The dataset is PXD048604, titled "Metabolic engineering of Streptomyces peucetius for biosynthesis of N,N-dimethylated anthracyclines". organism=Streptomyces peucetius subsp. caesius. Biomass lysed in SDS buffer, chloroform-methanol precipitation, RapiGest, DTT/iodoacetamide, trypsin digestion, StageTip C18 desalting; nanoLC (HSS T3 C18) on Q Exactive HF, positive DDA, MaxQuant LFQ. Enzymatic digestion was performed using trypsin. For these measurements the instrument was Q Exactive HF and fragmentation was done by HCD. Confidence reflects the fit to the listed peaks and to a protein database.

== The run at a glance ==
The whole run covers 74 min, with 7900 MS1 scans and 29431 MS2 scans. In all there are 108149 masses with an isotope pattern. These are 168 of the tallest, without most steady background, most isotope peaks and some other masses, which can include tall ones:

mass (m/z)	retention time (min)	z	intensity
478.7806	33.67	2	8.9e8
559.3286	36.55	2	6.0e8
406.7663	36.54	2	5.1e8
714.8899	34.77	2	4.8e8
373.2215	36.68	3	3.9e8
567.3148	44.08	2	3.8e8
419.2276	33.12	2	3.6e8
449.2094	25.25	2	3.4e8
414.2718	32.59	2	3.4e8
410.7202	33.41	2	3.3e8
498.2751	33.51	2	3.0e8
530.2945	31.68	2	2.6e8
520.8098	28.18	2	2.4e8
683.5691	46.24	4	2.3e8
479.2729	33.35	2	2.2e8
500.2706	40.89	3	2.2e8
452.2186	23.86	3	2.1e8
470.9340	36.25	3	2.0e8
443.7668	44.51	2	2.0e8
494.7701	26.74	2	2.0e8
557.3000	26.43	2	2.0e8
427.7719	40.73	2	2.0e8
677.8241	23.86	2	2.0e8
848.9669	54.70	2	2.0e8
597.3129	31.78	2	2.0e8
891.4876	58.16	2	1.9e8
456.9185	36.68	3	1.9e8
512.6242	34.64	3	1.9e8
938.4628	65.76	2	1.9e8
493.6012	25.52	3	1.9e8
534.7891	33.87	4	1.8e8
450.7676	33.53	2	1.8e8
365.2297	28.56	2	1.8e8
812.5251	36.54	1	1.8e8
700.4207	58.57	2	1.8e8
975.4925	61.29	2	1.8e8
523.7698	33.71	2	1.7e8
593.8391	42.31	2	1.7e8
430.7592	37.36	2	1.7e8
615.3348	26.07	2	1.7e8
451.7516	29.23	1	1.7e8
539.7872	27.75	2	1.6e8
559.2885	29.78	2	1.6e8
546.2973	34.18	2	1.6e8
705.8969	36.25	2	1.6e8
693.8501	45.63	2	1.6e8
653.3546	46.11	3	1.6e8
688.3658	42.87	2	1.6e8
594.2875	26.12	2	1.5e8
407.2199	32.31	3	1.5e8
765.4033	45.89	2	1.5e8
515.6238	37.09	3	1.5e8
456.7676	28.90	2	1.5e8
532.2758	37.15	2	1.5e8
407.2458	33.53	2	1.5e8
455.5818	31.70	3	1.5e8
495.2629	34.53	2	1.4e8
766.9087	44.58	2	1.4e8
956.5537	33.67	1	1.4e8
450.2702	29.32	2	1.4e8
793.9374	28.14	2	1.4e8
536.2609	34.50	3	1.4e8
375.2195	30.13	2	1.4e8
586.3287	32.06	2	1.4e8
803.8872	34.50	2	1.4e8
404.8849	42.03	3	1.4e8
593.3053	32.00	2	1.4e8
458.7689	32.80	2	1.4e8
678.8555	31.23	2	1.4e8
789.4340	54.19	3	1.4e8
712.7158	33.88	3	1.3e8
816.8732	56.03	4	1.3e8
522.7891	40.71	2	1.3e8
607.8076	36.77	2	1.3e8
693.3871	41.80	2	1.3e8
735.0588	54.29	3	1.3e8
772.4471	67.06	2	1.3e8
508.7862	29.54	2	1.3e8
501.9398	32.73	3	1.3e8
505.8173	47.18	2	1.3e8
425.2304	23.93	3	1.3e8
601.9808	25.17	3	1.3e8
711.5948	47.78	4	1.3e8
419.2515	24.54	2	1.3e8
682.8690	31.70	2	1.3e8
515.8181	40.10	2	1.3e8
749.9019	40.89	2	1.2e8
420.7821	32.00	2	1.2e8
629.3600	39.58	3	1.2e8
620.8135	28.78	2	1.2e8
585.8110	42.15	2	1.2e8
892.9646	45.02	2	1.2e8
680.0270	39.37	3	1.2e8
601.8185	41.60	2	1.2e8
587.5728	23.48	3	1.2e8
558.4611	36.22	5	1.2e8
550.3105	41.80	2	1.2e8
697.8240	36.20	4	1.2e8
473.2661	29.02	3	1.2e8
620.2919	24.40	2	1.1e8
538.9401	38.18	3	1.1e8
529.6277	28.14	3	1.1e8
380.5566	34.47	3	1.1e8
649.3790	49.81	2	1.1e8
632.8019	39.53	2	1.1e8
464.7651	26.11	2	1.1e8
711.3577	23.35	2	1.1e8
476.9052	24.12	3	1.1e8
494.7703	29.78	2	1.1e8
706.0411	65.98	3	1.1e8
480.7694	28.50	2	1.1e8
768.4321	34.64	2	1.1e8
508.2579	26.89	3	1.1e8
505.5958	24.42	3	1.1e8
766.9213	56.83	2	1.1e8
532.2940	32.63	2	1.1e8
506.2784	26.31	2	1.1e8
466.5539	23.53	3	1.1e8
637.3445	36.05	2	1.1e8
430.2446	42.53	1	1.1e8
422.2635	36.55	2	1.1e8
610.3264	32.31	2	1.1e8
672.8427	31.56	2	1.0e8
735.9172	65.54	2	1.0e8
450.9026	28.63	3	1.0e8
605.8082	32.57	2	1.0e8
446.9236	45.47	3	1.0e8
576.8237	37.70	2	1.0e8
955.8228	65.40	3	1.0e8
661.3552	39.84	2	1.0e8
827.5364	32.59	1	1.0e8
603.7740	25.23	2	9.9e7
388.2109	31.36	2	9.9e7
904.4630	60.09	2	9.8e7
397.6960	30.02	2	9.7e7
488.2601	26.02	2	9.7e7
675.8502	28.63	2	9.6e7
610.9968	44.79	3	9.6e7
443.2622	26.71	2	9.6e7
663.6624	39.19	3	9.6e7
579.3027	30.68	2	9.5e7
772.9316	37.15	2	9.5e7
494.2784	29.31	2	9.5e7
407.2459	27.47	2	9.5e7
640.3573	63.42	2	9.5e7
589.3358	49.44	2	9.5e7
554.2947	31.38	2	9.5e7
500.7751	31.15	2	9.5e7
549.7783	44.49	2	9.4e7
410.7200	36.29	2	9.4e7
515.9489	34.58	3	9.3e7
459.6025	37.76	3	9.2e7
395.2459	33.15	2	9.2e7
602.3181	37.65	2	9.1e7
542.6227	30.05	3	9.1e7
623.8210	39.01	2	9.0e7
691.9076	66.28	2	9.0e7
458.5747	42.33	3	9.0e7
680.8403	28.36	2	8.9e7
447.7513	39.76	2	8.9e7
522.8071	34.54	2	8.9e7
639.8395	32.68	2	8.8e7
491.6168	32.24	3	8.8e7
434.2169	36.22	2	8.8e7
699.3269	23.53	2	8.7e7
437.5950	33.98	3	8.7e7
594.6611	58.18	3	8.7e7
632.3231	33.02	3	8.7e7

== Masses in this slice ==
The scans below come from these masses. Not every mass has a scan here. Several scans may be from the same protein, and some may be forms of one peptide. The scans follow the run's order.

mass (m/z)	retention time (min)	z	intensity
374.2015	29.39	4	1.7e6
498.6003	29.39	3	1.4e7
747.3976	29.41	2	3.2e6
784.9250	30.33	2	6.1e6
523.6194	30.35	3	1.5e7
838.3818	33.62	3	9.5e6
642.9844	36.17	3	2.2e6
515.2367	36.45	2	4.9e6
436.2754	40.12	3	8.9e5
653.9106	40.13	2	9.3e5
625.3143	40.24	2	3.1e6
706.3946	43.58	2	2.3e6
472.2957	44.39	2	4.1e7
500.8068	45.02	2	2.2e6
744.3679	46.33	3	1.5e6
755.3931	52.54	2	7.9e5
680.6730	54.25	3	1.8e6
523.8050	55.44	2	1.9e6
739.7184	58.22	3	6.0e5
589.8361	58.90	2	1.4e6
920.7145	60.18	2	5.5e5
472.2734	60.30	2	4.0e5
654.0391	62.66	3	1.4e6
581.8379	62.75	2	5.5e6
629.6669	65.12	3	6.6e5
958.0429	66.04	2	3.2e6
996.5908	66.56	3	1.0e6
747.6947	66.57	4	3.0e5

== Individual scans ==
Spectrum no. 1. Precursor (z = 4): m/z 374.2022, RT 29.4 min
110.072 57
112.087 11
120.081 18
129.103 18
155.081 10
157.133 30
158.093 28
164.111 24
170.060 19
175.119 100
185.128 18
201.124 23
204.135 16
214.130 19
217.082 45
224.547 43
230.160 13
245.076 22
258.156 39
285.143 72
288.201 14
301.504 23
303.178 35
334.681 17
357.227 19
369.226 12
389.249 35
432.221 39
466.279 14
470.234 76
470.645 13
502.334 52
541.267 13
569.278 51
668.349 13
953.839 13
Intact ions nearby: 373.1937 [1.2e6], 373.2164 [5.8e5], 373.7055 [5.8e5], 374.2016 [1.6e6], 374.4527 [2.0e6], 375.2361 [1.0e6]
Candidate sequences: {"RTPDATALVHEAGR": "99%"}
Peak labels: 175.12 y(1), 470.23 b(4), 285.14 y(5)^2, 110.07 H immonium, 569.28 y(5), 258.16 b(2), 432.22 y(4), 303.18 y(3), 157.13 int(AL-28), 158.09 y(1)-17, 214.13 y(2)-18, 185.13 int(AL), 334.68 y(6)^2, 230.16 a(2), 541.27 b(5), 668.35 y(6), 112.09 R-17 immonium

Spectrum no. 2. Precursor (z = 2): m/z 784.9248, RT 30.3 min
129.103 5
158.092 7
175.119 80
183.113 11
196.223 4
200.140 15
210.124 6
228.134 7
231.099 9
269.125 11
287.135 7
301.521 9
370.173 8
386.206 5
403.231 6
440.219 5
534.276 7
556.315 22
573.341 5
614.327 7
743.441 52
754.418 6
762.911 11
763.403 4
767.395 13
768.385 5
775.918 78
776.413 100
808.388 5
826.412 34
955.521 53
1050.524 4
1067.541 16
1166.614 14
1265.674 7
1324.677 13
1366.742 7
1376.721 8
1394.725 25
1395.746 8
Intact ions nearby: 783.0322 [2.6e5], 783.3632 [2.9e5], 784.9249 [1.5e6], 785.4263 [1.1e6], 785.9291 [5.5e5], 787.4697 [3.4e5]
Candidate sequences: {"QVTERPDAVAVVER": "99%"}
Peak labels: 776.41 precursor-17^2, 175.12 y(1), 775.92 precursor-18^2, 955.52 y(9), 743.44 y(7), 826.41 b(7), 1394.73 b(13), 556.32 y(10)^2, 1067.54 b(10), 200.14 a(2), 1166.61 b(11), 1324.68 y(12)-17, 231.10 int(TE), 1376.72 b(13)-18, 158.09 y(1)-17, 1265.67 b(12), 287.14 y(2)-17, 534.28 b(10)^2, 228.13 b(2), 614.33 b(5), 210.12 b(2)-18, 403.23 y(3), 808.39 b(7)-18, 440.22 b(4)-18, 573.34 y(5), 386.21 y(3)-17, 1050.52 b(10)-17

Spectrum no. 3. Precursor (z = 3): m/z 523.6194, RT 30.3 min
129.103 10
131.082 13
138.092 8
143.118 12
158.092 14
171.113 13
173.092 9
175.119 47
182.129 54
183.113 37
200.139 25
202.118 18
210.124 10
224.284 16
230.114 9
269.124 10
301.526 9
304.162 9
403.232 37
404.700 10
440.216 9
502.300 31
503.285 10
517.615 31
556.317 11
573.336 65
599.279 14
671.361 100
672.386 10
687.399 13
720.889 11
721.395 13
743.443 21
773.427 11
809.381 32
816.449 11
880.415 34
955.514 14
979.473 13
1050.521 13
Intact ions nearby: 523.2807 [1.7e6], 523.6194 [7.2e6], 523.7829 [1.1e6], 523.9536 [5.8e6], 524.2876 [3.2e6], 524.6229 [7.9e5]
The same neutral mass as scan 2, in a different charge state and at about the same time. Shared peaks include scan 2's y(1), y(3), y(5), y(7), y(9) and y(10)^2.
Candidate sequences: {"QVTERPDAVAVVER": "99%"}
Peak labels: 671.36 y(12)^2, 573.34 y(5), 175.12 y(1), 403.23 y(3), 880.42 b(8)-17, 809.38 b(7)-17, 517.62 precursor-18^3, 502.30 y(4), 200.14 a(2), 743.44 y(7), 202.12 y(3)^2, 955.51 y(9), 158.09 y(1)-17, 979.47 b(9)-17, 171.11 int(AV), 721.40 y(13)^2 isotope, 1050.52 b(10)-17, 143.12 int(AV-28), 556.32 y(10)^2, 720.89 y(13)^2, 404.70 b(7)-18^2, 210.12 b(2)-18, 440.22 b(4)-18, 304.16 y(2)

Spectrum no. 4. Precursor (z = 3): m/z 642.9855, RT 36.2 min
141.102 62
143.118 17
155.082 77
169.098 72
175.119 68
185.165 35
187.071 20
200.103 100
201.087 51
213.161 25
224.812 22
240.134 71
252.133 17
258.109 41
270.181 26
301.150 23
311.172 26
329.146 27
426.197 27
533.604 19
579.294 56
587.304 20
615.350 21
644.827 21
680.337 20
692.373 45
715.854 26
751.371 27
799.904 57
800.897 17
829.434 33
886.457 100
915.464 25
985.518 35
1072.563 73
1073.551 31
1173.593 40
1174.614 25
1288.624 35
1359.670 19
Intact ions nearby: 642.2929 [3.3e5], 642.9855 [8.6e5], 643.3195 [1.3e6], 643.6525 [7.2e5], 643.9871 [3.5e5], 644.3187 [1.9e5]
Candidate sequences: {"AGAEPAAADTSVGHLTTMAR": "99%"}
Peak labels: 886.46 y(8), 200.10 b(3), 1072.56 y(10), 169.10 int(PA), 240.13 int(PAA), 175.12 y(1), 141.10 int(PA-28), 799.90 y(16)^2, 579.29 y(5), 201.09 int(AE), 692.37 y(6), 258.11 int(GAE), 1173.59 y(11), 985.52 y(9), 1288.62 y(12), 829.43 y(7), 329.15 b(4), 426.20 b(5), 751.37 y(15)^2, 715.85 y(14)^2, 311.17 int(PAAA), 301.15 a(4), 644.83 y(12)^2, 680.34 y(13)^2, 587.30 y(11)^2, 187.07 int(AD), 1359.67 y(13)

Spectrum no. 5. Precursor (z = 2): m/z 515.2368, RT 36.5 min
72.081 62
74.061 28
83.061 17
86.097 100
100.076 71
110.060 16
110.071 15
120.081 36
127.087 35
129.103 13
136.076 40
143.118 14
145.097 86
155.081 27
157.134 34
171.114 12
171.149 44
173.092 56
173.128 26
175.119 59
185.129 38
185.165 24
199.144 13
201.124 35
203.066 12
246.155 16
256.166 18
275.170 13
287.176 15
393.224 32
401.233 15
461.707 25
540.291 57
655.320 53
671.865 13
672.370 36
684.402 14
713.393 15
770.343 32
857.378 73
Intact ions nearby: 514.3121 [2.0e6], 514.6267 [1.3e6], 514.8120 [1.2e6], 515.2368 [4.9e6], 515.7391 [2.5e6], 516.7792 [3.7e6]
Candidate sequences: {"ATSDDFFAR": "99%"}
Source protein: Class I SAM-dependent methyltransferase (OGH68_11760, A0ABY6I8K3)
Peak labels: 145.10 a(2), 857.38 y(7), 175.12 y(1), 540.29 y(4), 173.09 b(2), 655.32 y(5), 120.08 F immonium, 393.22 y(3), 770.34 y(6), 74.06 T immonium, 155.08 b(2)-18, 246.16 y(2)

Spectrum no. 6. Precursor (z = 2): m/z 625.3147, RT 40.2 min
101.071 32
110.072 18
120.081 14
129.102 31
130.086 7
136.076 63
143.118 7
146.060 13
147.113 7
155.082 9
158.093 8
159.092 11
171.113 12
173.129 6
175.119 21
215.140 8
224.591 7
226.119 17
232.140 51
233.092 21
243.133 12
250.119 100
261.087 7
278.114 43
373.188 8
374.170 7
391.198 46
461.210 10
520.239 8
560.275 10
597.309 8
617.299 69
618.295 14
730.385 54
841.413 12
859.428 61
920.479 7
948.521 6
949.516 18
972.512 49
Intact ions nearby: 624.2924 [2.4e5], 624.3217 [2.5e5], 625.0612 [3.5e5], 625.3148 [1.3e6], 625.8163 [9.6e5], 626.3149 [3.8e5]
Candidate sequences: {"NYLEIGVNDGR": "99%"}
Source protein: Class I SAM-dependent methyltransferase (OGH68_11760, A0ABY6I8K3)
Peak labels: 250.12 a(2), 617.30 y(6), 136.08 Y immonium, 859.43 y(8), 730.39 y(7), 232.14 y(2), 972.51 y(9), 391.20 b(3), 278.11 b(2), 175.12 y(1), 243.13 int(LE), 841.41 y(8)-18, 171.11 int(IG), 461.21 y(4), 560.28 y(5), 215.14 int(LE-28), 520.24 b(4), 373.19 b(3)-18, 158.09 y(1)-17, 374.17 b(3)-17, 143.12 int(IG-28), 261.09 b(2)-17

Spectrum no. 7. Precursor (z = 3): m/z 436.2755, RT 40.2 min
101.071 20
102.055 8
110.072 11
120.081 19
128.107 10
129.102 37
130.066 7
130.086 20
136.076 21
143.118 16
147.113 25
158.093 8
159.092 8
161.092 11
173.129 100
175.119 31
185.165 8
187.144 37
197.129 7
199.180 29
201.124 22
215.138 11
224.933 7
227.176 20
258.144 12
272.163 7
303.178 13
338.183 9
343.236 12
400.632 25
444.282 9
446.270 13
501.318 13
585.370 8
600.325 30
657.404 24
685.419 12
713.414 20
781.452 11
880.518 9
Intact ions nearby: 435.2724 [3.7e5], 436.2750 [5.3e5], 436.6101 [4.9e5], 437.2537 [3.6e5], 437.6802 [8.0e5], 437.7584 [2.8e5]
Candidate sequences: {"TVLLVTHVTPVK": "99%"}
Source protein: Bifunctional RNase H/acid phosphatase (OGH68_10115, A0ABY6I4A7)
Peak labels: 173.13 a(2), 129.10 y(1)-18, 147.11 y(1), 201.12 b(2), 130.09 y(1)-17, 343.24 y(3), 110.07 H immonium, 781.45 y(7), 444.28 y(4), 338.18 int(VTH), 880.52 y(8)

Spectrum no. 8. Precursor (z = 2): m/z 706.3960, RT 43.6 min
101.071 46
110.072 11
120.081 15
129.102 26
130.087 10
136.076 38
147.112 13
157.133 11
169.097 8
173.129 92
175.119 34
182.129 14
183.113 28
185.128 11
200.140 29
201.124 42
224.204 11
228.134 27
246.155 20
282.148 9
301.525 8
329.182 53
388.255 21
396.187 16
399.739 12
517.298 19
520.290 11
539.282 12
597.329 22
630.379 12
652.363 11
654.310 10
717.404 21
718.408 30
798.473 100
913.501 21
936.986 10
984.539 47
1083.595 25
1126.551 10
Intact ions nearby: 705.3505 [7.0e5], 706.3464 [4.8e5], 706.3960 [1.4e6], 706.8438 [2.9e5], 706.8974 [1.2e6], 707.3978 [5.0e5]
Candidate sequences: {"TVQVADPALEGALK": "99%"}
Peak labels: 798.47 y(8), 173.13 a(2), 329.18 b(3), 984.54 y(10), 101.07 Q immonium, 201.12 b(2), 200.14 int(VQ-28), 183.11 b(2)-18, 228.13 int(VQ), 129.10 y(1)-18, 1083.60 y(11), 597.33 y(12)-18^2, 913.50 y(9), 388.26 y(4), 517.30 y(5), 147.11 y(1), 630.38 y(6), 539.28 int(PALEGA), 399.74 y(8)^2, 185.13 int(AL), 157.13 int(AL-28), 130.09 y(1)-17, 169.10 int(PA)

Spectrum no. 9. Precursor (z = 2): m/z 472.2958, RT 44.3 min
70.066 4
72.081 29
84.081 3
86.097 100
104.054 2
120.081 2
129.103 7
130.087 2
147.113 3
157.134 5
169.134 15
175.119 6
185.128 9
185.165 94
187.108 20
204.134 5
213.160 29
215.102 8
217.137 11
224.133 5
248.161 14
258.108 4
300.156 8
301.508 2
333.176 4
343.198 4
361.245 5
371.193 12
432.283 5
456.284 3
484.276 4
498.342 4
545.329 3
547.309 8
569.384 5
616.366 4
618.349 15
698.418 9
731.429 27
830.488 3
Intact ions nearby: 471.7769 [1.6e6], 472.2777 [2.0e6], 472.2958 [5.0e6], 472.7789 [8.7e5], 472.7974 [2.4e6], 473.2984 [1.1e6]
Candidate sequences: {"LVLADALTK": "99%"}
Source protein: Probable cytosol aminopeptidase (pepA, A0ABY6I793)
Peak labels: 86.10 L/I immonium, 185.17 a(2), 213.16 b(2), 72.08 V immonium, 731.43 y(7), 618.35 y(6), 248.16 y(2), 371.19 int(LADA), 185.13 int(LA), 547.31 y(5), 300.16 int(LAD), 129.10 y(1)-18, 157.13 int(LA-28), 432.28 y(4), 361.25 y(3), 258.11 int(ADA), 84.08 K-17 immonium, 147.11 y(1), 130.09 y(1)-17

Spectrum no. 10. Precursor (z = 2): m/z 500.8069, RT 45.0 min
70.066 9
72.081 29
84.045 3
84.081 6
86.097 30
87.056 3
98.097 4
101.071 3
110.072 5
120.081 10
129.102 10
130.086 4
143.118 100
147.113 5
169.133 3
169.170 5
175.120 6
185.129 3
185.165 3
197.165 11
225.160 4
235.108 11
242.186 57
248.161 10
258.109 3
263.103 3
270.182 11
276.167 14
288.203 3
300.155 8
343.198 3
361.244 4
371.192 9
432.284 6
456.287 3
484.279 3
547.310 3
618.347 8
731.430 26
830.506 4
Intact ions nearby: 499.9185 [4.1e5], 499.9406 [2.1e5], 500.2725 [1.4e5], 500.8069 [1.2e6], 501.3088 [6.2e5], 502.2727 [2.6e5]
Relative to scan 9, this peptide measures about 57.02 Da heavier. Recurring here: scan 9's y(1), y(2), y(3), y(4), y(5), y(6) and y(7). Shifted by that mass: scan 9's b(2) to 270.18.
Candidate sequences: {"[Carbamidomethyl]-LVLADALTK": "90%"}
Source protein: Probable cytosol aminopeptidase (pepA, A0ABY6I793)
Peak labels: 143.12 a(1), 242.19 a(2), 86.10 L/I immonium, 72.08 V immonium, 731.43 y(7), 270.18 b(2), 248.16 y(2), 129.10 y(1)-18, 371.19 int(LADA), 618.35 y(6), 300.16 int(LAD), 84.08 K-17 immonium, 432.28 y(4), 147.11 y(1), 361.24 y(3), 130.09 y(1)-17, 830.51 y(8), 547.31 y(5), 258.11 int(ADA), 185.13 int(LA)

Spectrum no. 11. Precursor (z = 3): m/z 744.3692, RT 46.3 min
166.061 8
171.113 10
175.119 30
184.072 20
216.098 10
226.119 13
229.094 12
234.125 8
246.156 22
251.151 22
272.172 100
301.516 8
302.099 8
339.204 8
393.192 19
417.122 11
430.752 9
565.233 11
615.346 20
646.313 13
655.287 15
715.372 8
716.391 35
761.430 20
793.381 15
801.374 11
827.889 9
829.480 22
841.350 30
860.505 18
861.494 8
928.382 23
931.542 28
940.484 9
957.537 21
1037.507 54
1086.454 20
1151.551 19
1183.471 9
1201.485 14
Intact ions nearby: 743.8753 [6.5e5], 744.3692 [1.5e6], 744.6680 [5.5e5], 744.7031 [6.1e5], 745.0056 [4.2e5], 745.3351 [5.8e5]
Candidate sequences: {"LHPQLTAVAVDGTSGEFDSMR": "99%"}
Peak labels: 841.35 y(7), 175.12 y(1), 931.54 b(9), 928.38 y(8), 251.15 b(2), 761.43 b(7), 1086.45 y(10), 393.19 y(3), 860.51 b(8), 655.29 y(5), 1201.49 y(11), 430.75 b(8)^2, 1183.47 y(11)-18, 339.20 int(PQL), 715.37 b(15)-18^2

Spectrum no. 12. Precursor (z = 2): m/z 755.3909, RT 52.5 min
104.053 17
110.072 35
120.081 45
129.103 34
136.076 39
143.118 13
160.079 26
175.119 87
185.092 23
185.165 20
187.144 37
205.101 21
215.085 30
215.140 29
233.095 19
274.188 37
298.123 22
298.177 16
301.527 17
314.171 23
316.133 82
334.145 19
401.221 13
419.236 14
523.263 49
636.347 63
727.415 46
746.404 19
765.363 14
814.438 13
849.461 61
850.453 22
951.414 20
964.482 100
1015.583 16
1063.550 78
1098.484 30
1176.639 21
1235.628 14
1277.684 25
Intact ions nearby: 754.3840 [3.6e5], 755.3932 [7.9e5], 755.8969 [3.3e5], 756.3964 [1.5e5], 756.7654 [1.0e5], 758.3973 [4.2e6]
Candidate sequences: {"MTTLVDNVLGYQR": "99%"}
Source protein: PAS domain-containing protein (OGH68_18115, A0ABY6I872)
Peak labels: 964.48 y(8), 175.12 y(1), 316.13 b(3)-18, 1063.55 y(9), 636.35 y(5), 849.46 y(7), 523.26 y(4), 136.08 Y immonium, 187.14 int(TL-28), 215.09 b(2)-18, 215.14 int(TL), 1277.68 y(11), 205.10 a(2), 1176.64 y(10), 233.10 b(2), 334.15 b(3), 104.05 M immonium

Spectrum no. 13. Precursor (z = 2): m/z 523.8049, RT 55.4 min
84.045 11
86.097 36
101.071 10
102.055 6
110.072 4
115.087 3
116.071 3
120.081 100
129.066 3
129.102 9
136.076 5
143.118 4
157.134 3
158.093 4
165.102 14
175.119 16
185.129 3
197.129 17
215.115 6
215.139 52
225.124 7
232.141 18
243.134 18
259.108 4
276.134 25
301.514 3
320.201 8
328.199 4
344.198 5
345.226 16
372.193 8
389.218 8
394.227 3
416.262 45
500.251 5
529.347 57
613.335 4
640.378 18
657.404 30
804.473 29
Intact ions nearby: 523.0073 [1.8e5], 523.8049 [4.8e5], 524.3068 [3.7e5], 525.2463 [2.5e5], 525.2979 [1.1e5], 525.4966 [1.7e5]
Candidate sequences: {"ELFQLALGR": "99%"}
Peak labels: 120.08 F immonium, 529.35 y(5), 215.14 a(2), 416.26 y(4), 86.10 L/I immonium, 657.40 y(6), 804.47 y(7), 276.13 int(FQ), 243.13 b(2), 640.38 y(6)-17, 232.14 y(2), 175.12 y(1), 345.23 y(3), 84.05 E-18 immonium, 101.07 Q immonium, 389.22 int(LFQ), 372.19 b(3)-18, 225.12 b(2)-18, 102.06 a(1), 215.12 y(2)-17, 500.25 b(4)-18, 158.09 y(1)-17, 328.20 y(3)-17, 613.34 b(5)-18, 185.13 int(LA), 157.13 int(LA-28), 394.23 y(7)-17^2

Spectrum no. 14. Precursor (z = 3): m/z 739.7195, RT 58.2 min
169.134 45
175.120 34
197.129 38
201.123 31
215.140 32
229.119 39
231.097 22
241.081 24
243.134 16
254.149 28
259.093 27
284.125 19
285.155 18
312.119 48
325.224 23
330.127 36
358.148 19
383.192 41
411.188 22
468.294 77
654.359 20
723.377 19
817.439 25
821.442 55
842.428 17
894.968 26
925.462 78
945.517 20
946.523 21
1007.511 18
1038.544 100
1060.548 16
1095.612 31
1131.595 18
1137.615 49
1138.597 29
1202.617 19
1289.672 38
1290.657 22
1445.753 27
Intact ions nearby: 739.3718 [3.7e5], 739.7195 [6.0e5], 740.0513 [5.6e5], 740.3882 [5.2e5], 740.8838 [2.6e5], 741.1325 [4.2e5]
Candidate sequences: {"EEAVFPVGVSAADKYWPPVR": "99%"}
Peak labels: 468.29 y(4), 821.44 y(15)^2, 312.12 b(3)-18, 169.13 int(PV-28), 197.13 int(PV), 1289.67 y(11), 330.13 b(3), 175.12 y(1), 254.15 int(PVG), 1445.75 y(13), 259.09 b(2), 894.97 y(16)^2, 817.44 y(6), 241.08 b(2)-18, 411.19 b(4)-18, 231.10 a(2), 946.52 y(7) isotope, 945.52 y(7), 654.36 y(5), 1202.62 y(10), 723.38 y(13)^2, 1131.60 y(9), 1060.55 y(8)

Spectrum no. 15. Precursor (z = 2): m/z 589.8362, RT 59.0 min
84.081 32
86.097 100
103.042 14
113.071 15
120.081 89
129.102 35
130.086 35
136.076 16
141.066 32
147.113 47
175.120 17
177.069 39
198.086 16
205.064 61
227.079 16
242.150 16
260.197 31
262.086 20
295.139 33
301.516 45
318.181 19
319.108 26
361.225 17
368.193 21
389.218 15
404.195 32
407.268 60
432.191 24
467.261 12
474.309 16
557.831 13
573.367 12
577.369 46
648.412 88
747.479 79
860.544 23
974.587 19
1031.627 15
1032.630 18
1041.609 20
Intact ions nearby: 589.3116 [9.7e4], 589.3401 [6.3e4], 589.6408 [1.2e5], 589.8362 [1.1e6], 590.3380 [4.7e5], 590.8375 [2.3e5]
Candidate sequences: {"M[Oxidation]GGGLVAGLFLK": "99%"}
Source protein: Probable cytosol aminopeptidase (pepA, A0ABY6I793)
Peak labels: 86.10 L/I immonium, 120.08 F immonium, 648.41 y(6), 747.48 y(7), 205.06 b(2), 407.27 y(3), 147.11 y(1), 577.37 y(5), 177.07 a(2), 129.10 y(1)-18, 130.09 y(1)-17, 84.08 K-17 immonium, 404.20 a(5), 141.07 b(2)-64, 260.20 y(2), 319.11 b(4), 432.19 b(5), 368.19 b(5)-64, 262.09 b(3), 318.18 int(GLF), 1032.63 y(11) isotope, 198.09 b(3)-64, 242.15 int(AGL), 389.22 int(AGLF), 1031.63 y(11), 557.83 precursor-64^2, 467.26 b(6)-64

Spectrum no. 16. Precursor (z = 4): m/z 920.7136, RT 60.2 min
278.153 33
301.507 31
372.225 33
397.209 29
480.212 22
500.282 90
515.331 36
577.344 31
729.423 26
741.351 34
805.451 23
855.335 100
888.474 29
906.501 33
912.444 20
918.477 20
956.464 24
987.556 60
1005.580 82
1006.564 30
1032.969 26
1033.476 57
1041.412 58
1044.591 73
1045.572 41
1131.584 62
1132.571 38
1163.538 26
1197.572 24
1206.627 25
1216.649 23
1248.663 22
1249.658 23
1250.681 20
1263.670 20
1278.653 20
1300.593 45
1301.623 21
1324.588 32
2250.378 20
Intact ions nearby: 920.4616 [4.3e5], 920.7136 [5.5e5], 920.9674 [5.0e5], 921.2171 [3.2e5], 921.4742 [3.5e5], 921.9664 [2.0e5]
Candidate sequences: {"VVLAGHIDTVPIADNVPSRLDGN[Deamidated]GILWGC[Carbamidomethyl]GTSDMK isolated at M+1": "85%", "other": "15%"}
Peak labels: 855.34 y(8), 1005.58 b(10), 987.56 b(10)-18, 1041.41 y(9), 1033.48 y(19)^2 isotope, 906.50 b(9), 278.15 y(2), 1324.59 y(12), 577.34 b(6), 397.21 int(PIAD), 1032.97 y(19)^2, 1206.63 b(24)^2, 805.45 b(8), 480.21 y(4)

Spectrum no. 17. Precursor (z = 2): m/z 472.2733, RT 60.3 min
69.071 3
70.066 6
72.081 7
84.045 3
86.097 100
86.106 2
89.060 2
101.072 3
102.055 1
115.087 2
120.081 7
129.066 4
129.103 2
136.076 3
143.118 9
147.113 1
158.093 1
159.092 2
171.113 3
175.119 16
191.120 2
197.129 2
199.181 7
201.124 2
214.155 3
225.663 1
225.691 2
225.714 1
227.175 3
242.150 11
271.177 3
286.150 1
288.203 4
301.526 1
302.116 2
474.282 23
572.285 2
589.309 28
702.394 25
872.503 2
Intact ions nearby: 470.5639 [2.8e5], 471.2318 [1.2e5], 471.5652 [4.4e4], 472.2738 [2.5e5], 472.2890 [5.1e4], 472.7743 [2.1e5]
Candidate sequences: {"AGIIDWLR": "99%"}
Source protein: PAS domain-containing protein (OGH68_18115, A0ABY6I872)
Peak labels: 86.10 L/I immonium, 589.31 y(4), 702.39 y(5), 474.28 y(3), 175.12 y(1), 242.15 b(3), 143.12 int(GI-28), 199.18 int(II-28), 288.20 y(2), 129.07 b(2), 227.18 int(II), 271.18 y(2)-17, 101.07 a(2), 214.16 a(3), 171.11 int(GI), 159.09 W immonium, 302.12 int(DW), 572.29 y(4)-17, 872.50 y(7), 158.09 y(1)-17, 286.15 y(4)-18^2

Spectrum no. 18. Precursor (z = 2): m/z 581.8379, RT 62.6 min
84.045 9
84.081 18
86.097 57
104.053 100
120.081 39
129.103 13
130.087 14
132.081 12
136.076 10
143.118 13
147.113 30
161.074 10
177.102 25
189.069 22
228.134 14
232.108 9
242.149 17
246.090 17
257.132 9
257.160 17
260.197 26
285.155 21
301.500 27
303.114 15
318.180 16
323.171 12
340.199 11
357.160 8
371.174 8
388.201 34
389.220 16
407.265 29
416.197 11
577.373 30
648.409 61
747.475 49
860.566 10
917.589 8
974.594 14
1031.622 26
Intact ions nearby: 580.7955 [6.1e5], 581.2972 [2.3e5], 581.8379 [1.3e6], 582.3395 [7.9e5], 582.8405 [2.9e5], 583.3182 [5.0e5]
Compared with scan 15, the neutral mass is about 16.00 Da lighter. Shared peaks include that scan's y(1), y(2), y(3), y(5), y(6), y(7) and y(11). Moved by the same mass: scan 15's b(2) to 189.07, b(3) to 246.09, b(4) to 303.11, b(5) to 416.20.
Candidate sequences: {"MGGGLVAGLFLK": "99%"}
Source protein: Probable cytosol aminopeptidase (pepA, A0ABY6I793)
Peak labels: 104.05 M immonium, 648.41 y(6), 86.10 L/I immonium, 747.48 y(7), 120.08 F immonium, 388.20 a(5), 577.37 y(5), 147.11 y(1), 407.27 y(3), 1031.62 y(11), 260.20 y(2), 189.07 b(2), 285.16 int(GGGL), 84.08 K-17 immonium, 242.15 int(AGL), 246.09 b(3), 389.22 int(AGLF), 318.18 int(GLF), 303.11 b(4), 974.59 y(10), 130.09 y(1)-17, 228.13 int(GGL), 129.10 y(1)-18, 416.20 b(5), 860.57 y(8), 161.07 a(2), 917.59 y(9)

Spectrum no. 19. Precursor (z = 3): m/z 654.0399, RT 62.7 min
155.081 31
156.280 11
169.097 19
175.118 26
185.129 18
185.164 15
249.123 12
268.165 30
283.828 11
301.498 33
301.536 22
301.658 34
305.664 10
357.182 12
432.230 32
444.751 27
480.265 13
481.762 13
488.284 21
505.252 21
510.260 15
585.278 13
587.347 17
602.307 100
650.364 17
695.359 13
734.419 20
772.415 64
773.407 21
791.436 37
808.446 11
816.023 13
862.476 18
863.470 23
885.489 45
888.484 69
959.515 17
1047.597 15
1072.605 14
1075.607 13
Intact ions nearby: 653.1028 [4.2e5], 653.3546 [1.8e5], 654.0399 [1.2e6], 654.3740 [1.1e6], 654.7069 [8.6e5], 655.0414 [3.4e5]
Candidate sequences: {"IALQLHGEPLPGFVEALR": "99%"}
Peak labels: 888.48 y(8), 791.44 y(7), 268.17 int(LPG), 444.75 y(8)^2, 175.12 y(1), 488.28 y(4), 734.42 y(6), 862.48 b(8), 185.13 b(2), 959.52 b(9), 587.35 y(5), 1072.61 b(10), 480.27 b(9)^2

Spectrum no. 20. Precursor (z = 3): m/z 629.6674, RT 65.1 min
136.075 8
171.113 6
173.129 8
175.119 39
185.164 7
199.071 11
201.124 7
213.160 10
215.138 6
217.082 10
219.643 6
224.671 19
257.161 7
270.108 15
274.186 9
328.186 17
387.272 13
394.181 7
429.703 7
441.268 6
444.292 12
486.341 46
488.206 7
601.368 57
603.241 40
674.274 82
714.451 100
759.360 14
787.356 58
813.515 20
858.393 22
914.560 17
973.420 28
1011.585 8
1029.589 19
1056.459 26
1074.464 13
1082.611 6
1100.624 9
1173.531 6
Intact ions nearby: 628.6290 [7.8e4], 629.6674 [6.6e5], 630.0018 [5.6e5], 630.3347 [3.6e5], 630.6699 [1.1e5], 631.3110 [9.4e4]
Candidate sequences: {"RSEDDALADTVLDVIVR": "99%"}
Peak labels: 714.45 y(6), 674.27 b(6), 787.36 b(7), 601.37 y(5), 486.34 y(4), 603.24 b(5), 175.12 y(1), 973.42 b(9), 1056.46 b(10)-18, 858.39 b(8), 813.52 y(7), 1029.59 y(9), 328.19 int(VLD), 914.56 y(8), 759.36 a(7), 1074.46 b(10), 387.27 y(3), 199.07 int(SE-18), 213.16 int(VL), 217.08 int(SE), 1100.62 y(10), 274.19 y(2), 1011.59 y(9)-18, 173.13 int(TV-28), 429.70 b(8)^2, 201.12 int(TV), 488.21 b(4), 257.16 y(2)-17, 394.18 b(7)^2, 185.16 int(VL-28), 441.27 int(LDVI), 1173.53 b(11), 1082.61 y(10)-18

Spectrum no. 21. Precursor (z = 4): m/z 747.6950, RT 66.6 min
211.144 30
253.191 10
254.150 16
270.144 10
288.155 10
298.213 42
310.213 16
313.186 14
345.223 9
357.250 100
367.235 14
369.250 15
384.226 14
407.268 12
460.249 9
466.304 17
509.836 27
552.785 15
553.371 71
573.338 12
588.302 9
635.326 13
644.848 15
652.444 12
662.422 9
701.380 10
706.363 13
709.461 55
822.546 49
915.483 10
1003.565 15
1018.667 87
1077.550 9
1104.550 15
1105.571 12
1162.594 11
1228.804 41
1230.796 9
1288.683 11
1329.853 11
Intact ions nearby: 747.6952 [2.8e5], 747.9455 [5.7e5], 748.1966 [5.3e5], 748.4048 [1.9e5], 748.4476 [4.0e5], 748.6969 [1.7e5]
Candidate sequences: {"AIIAGAGGAAHLPGMLASVTPLPVIGVPVPLK": "90%"}
Source protein: N5-carboxyaminoimidazole ribonucleotide mutase (purE, A0ABY6I6W6)
Peak labels: 357.25 y(3), 1018.67 y(10), 553.37 y(5), 709.46 y(7), 822.55 y(8), 298.21 b(3), 1228.80 y(12), 211.14 int(LP), 509.84 y(10)^2, 466.30 int(PVIGV), 310.21 int(LPV), 254.15 int(GVP), 369.25 b(4), 1003.57 b(12), 644.85 b(15)^2, 313.19 int(IAGA), 367.24 int(PVIG), 407.27 int(PLPV), 652.44 y(6), 1329.85 y(13), 1288.68 b(15), 270.14 int(SVT-18), 288.16 int(SVT)

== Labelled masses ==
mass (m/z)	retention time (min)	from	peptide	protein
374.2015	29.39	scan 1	RTPDATALVHEAGR	-
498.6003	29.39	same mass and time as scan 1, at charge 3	RTPDATALVHEAGR	-
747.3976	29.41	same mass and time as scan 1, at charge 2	RTPDATALVHEAGR	-
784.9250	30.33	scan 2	QVTERPDAVAVVER	-
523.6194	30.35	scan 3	QVTERPDAVAVVER	-
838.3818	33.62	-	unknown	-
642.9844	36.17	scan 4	AGAEPAAADTSVGHLTTMAR	-
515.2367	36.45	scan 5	ATSDDFFAR	Class I SAM-dependent methyltransferase (A0ABY6I8K3)
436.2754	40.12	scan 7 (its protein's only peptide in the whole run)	TVLLVTHVTPVK	Bifunctional RNase H/acid phosphatase (A0ABY6I4A7) (rests on one peptide)
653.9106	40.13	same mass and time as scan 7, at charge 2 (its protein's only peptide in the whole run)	TVLLVTHVTPVK	Bifunctional RNase H/acid phosphatase (A0ABY6I4A7) (rests on one peptide)
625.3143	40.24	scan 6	NYLEIGVNDGR	Class I SAM-dependent methyltransferase (A0ABY6I8K3)
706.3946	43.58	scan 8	TVQVADPALEGALK	-
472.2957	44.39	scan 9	LVLADALTK	pepA
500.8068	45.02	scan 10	[Carbamidomethyl]-LVLADALTK	pepA
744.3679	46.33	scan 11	LHPQLTAVAVDGTSGEFDSMR	-
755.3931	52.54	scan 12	MTTLVDNVLGYQR	PAS domain-containing protein (A0ABY6I872)
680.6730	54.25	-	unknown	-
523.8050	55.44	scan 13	ELFQLALGR	-
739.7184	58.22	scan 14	EEAVFPVGVSAADKYWPPVR	-
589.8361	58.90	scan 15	M[Oxidation]GGGLVAGLFLK	pepA
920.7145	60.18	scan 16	VVLAGHIDTVPIADNVPSRLDGN[Deamidated]GILWGC[Carbamidomethyl]GTSDMK isolated at M+1	-
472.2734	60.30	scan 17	AGIIDWLR	PAS domain-containing protein (A0ABY6I872)
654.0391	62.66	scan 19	IALQLHGEPLPGFVEALR	-
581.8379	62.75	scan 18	MGGGLVAGLFLK	pepA
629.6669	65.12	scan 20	RSEDDALADTVLDVIVR	-
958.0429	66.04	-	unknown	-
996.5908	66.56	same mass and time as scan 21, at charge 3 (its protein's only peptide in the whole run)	AIIAGAGGAAHLPGMLASVTPLPVIGVPVPLK	purE (rests on one peptide)
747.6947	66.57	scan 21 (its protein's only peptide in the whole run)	AIIAGAGGAAHLPGMLASVTPLPVIGVPVPLK	purE (rests on one peptide)

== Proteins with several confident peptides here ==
- Scans 5 and 6: 2 peptides of Class I SAM-dependent methyltransferase (OGH68_11760, A0ABY6I8K3). These scans cover residues 18-28 and 59-67 of its 264 residues.
- Scans 9, 10, 15 and 18: 2 peptides of Probable cytosol aminopeptidase (pepA, A0ABY6I793). These scans cover residues 352-360 and 439-450 of its 503 residues.
- Scans 12 and 17: 2 peptides of PAS domain-containing protein (OGH68_18115, A0ABY6I872). These scans cover residues 398-410 and 1308-1315 of its 1373 residues.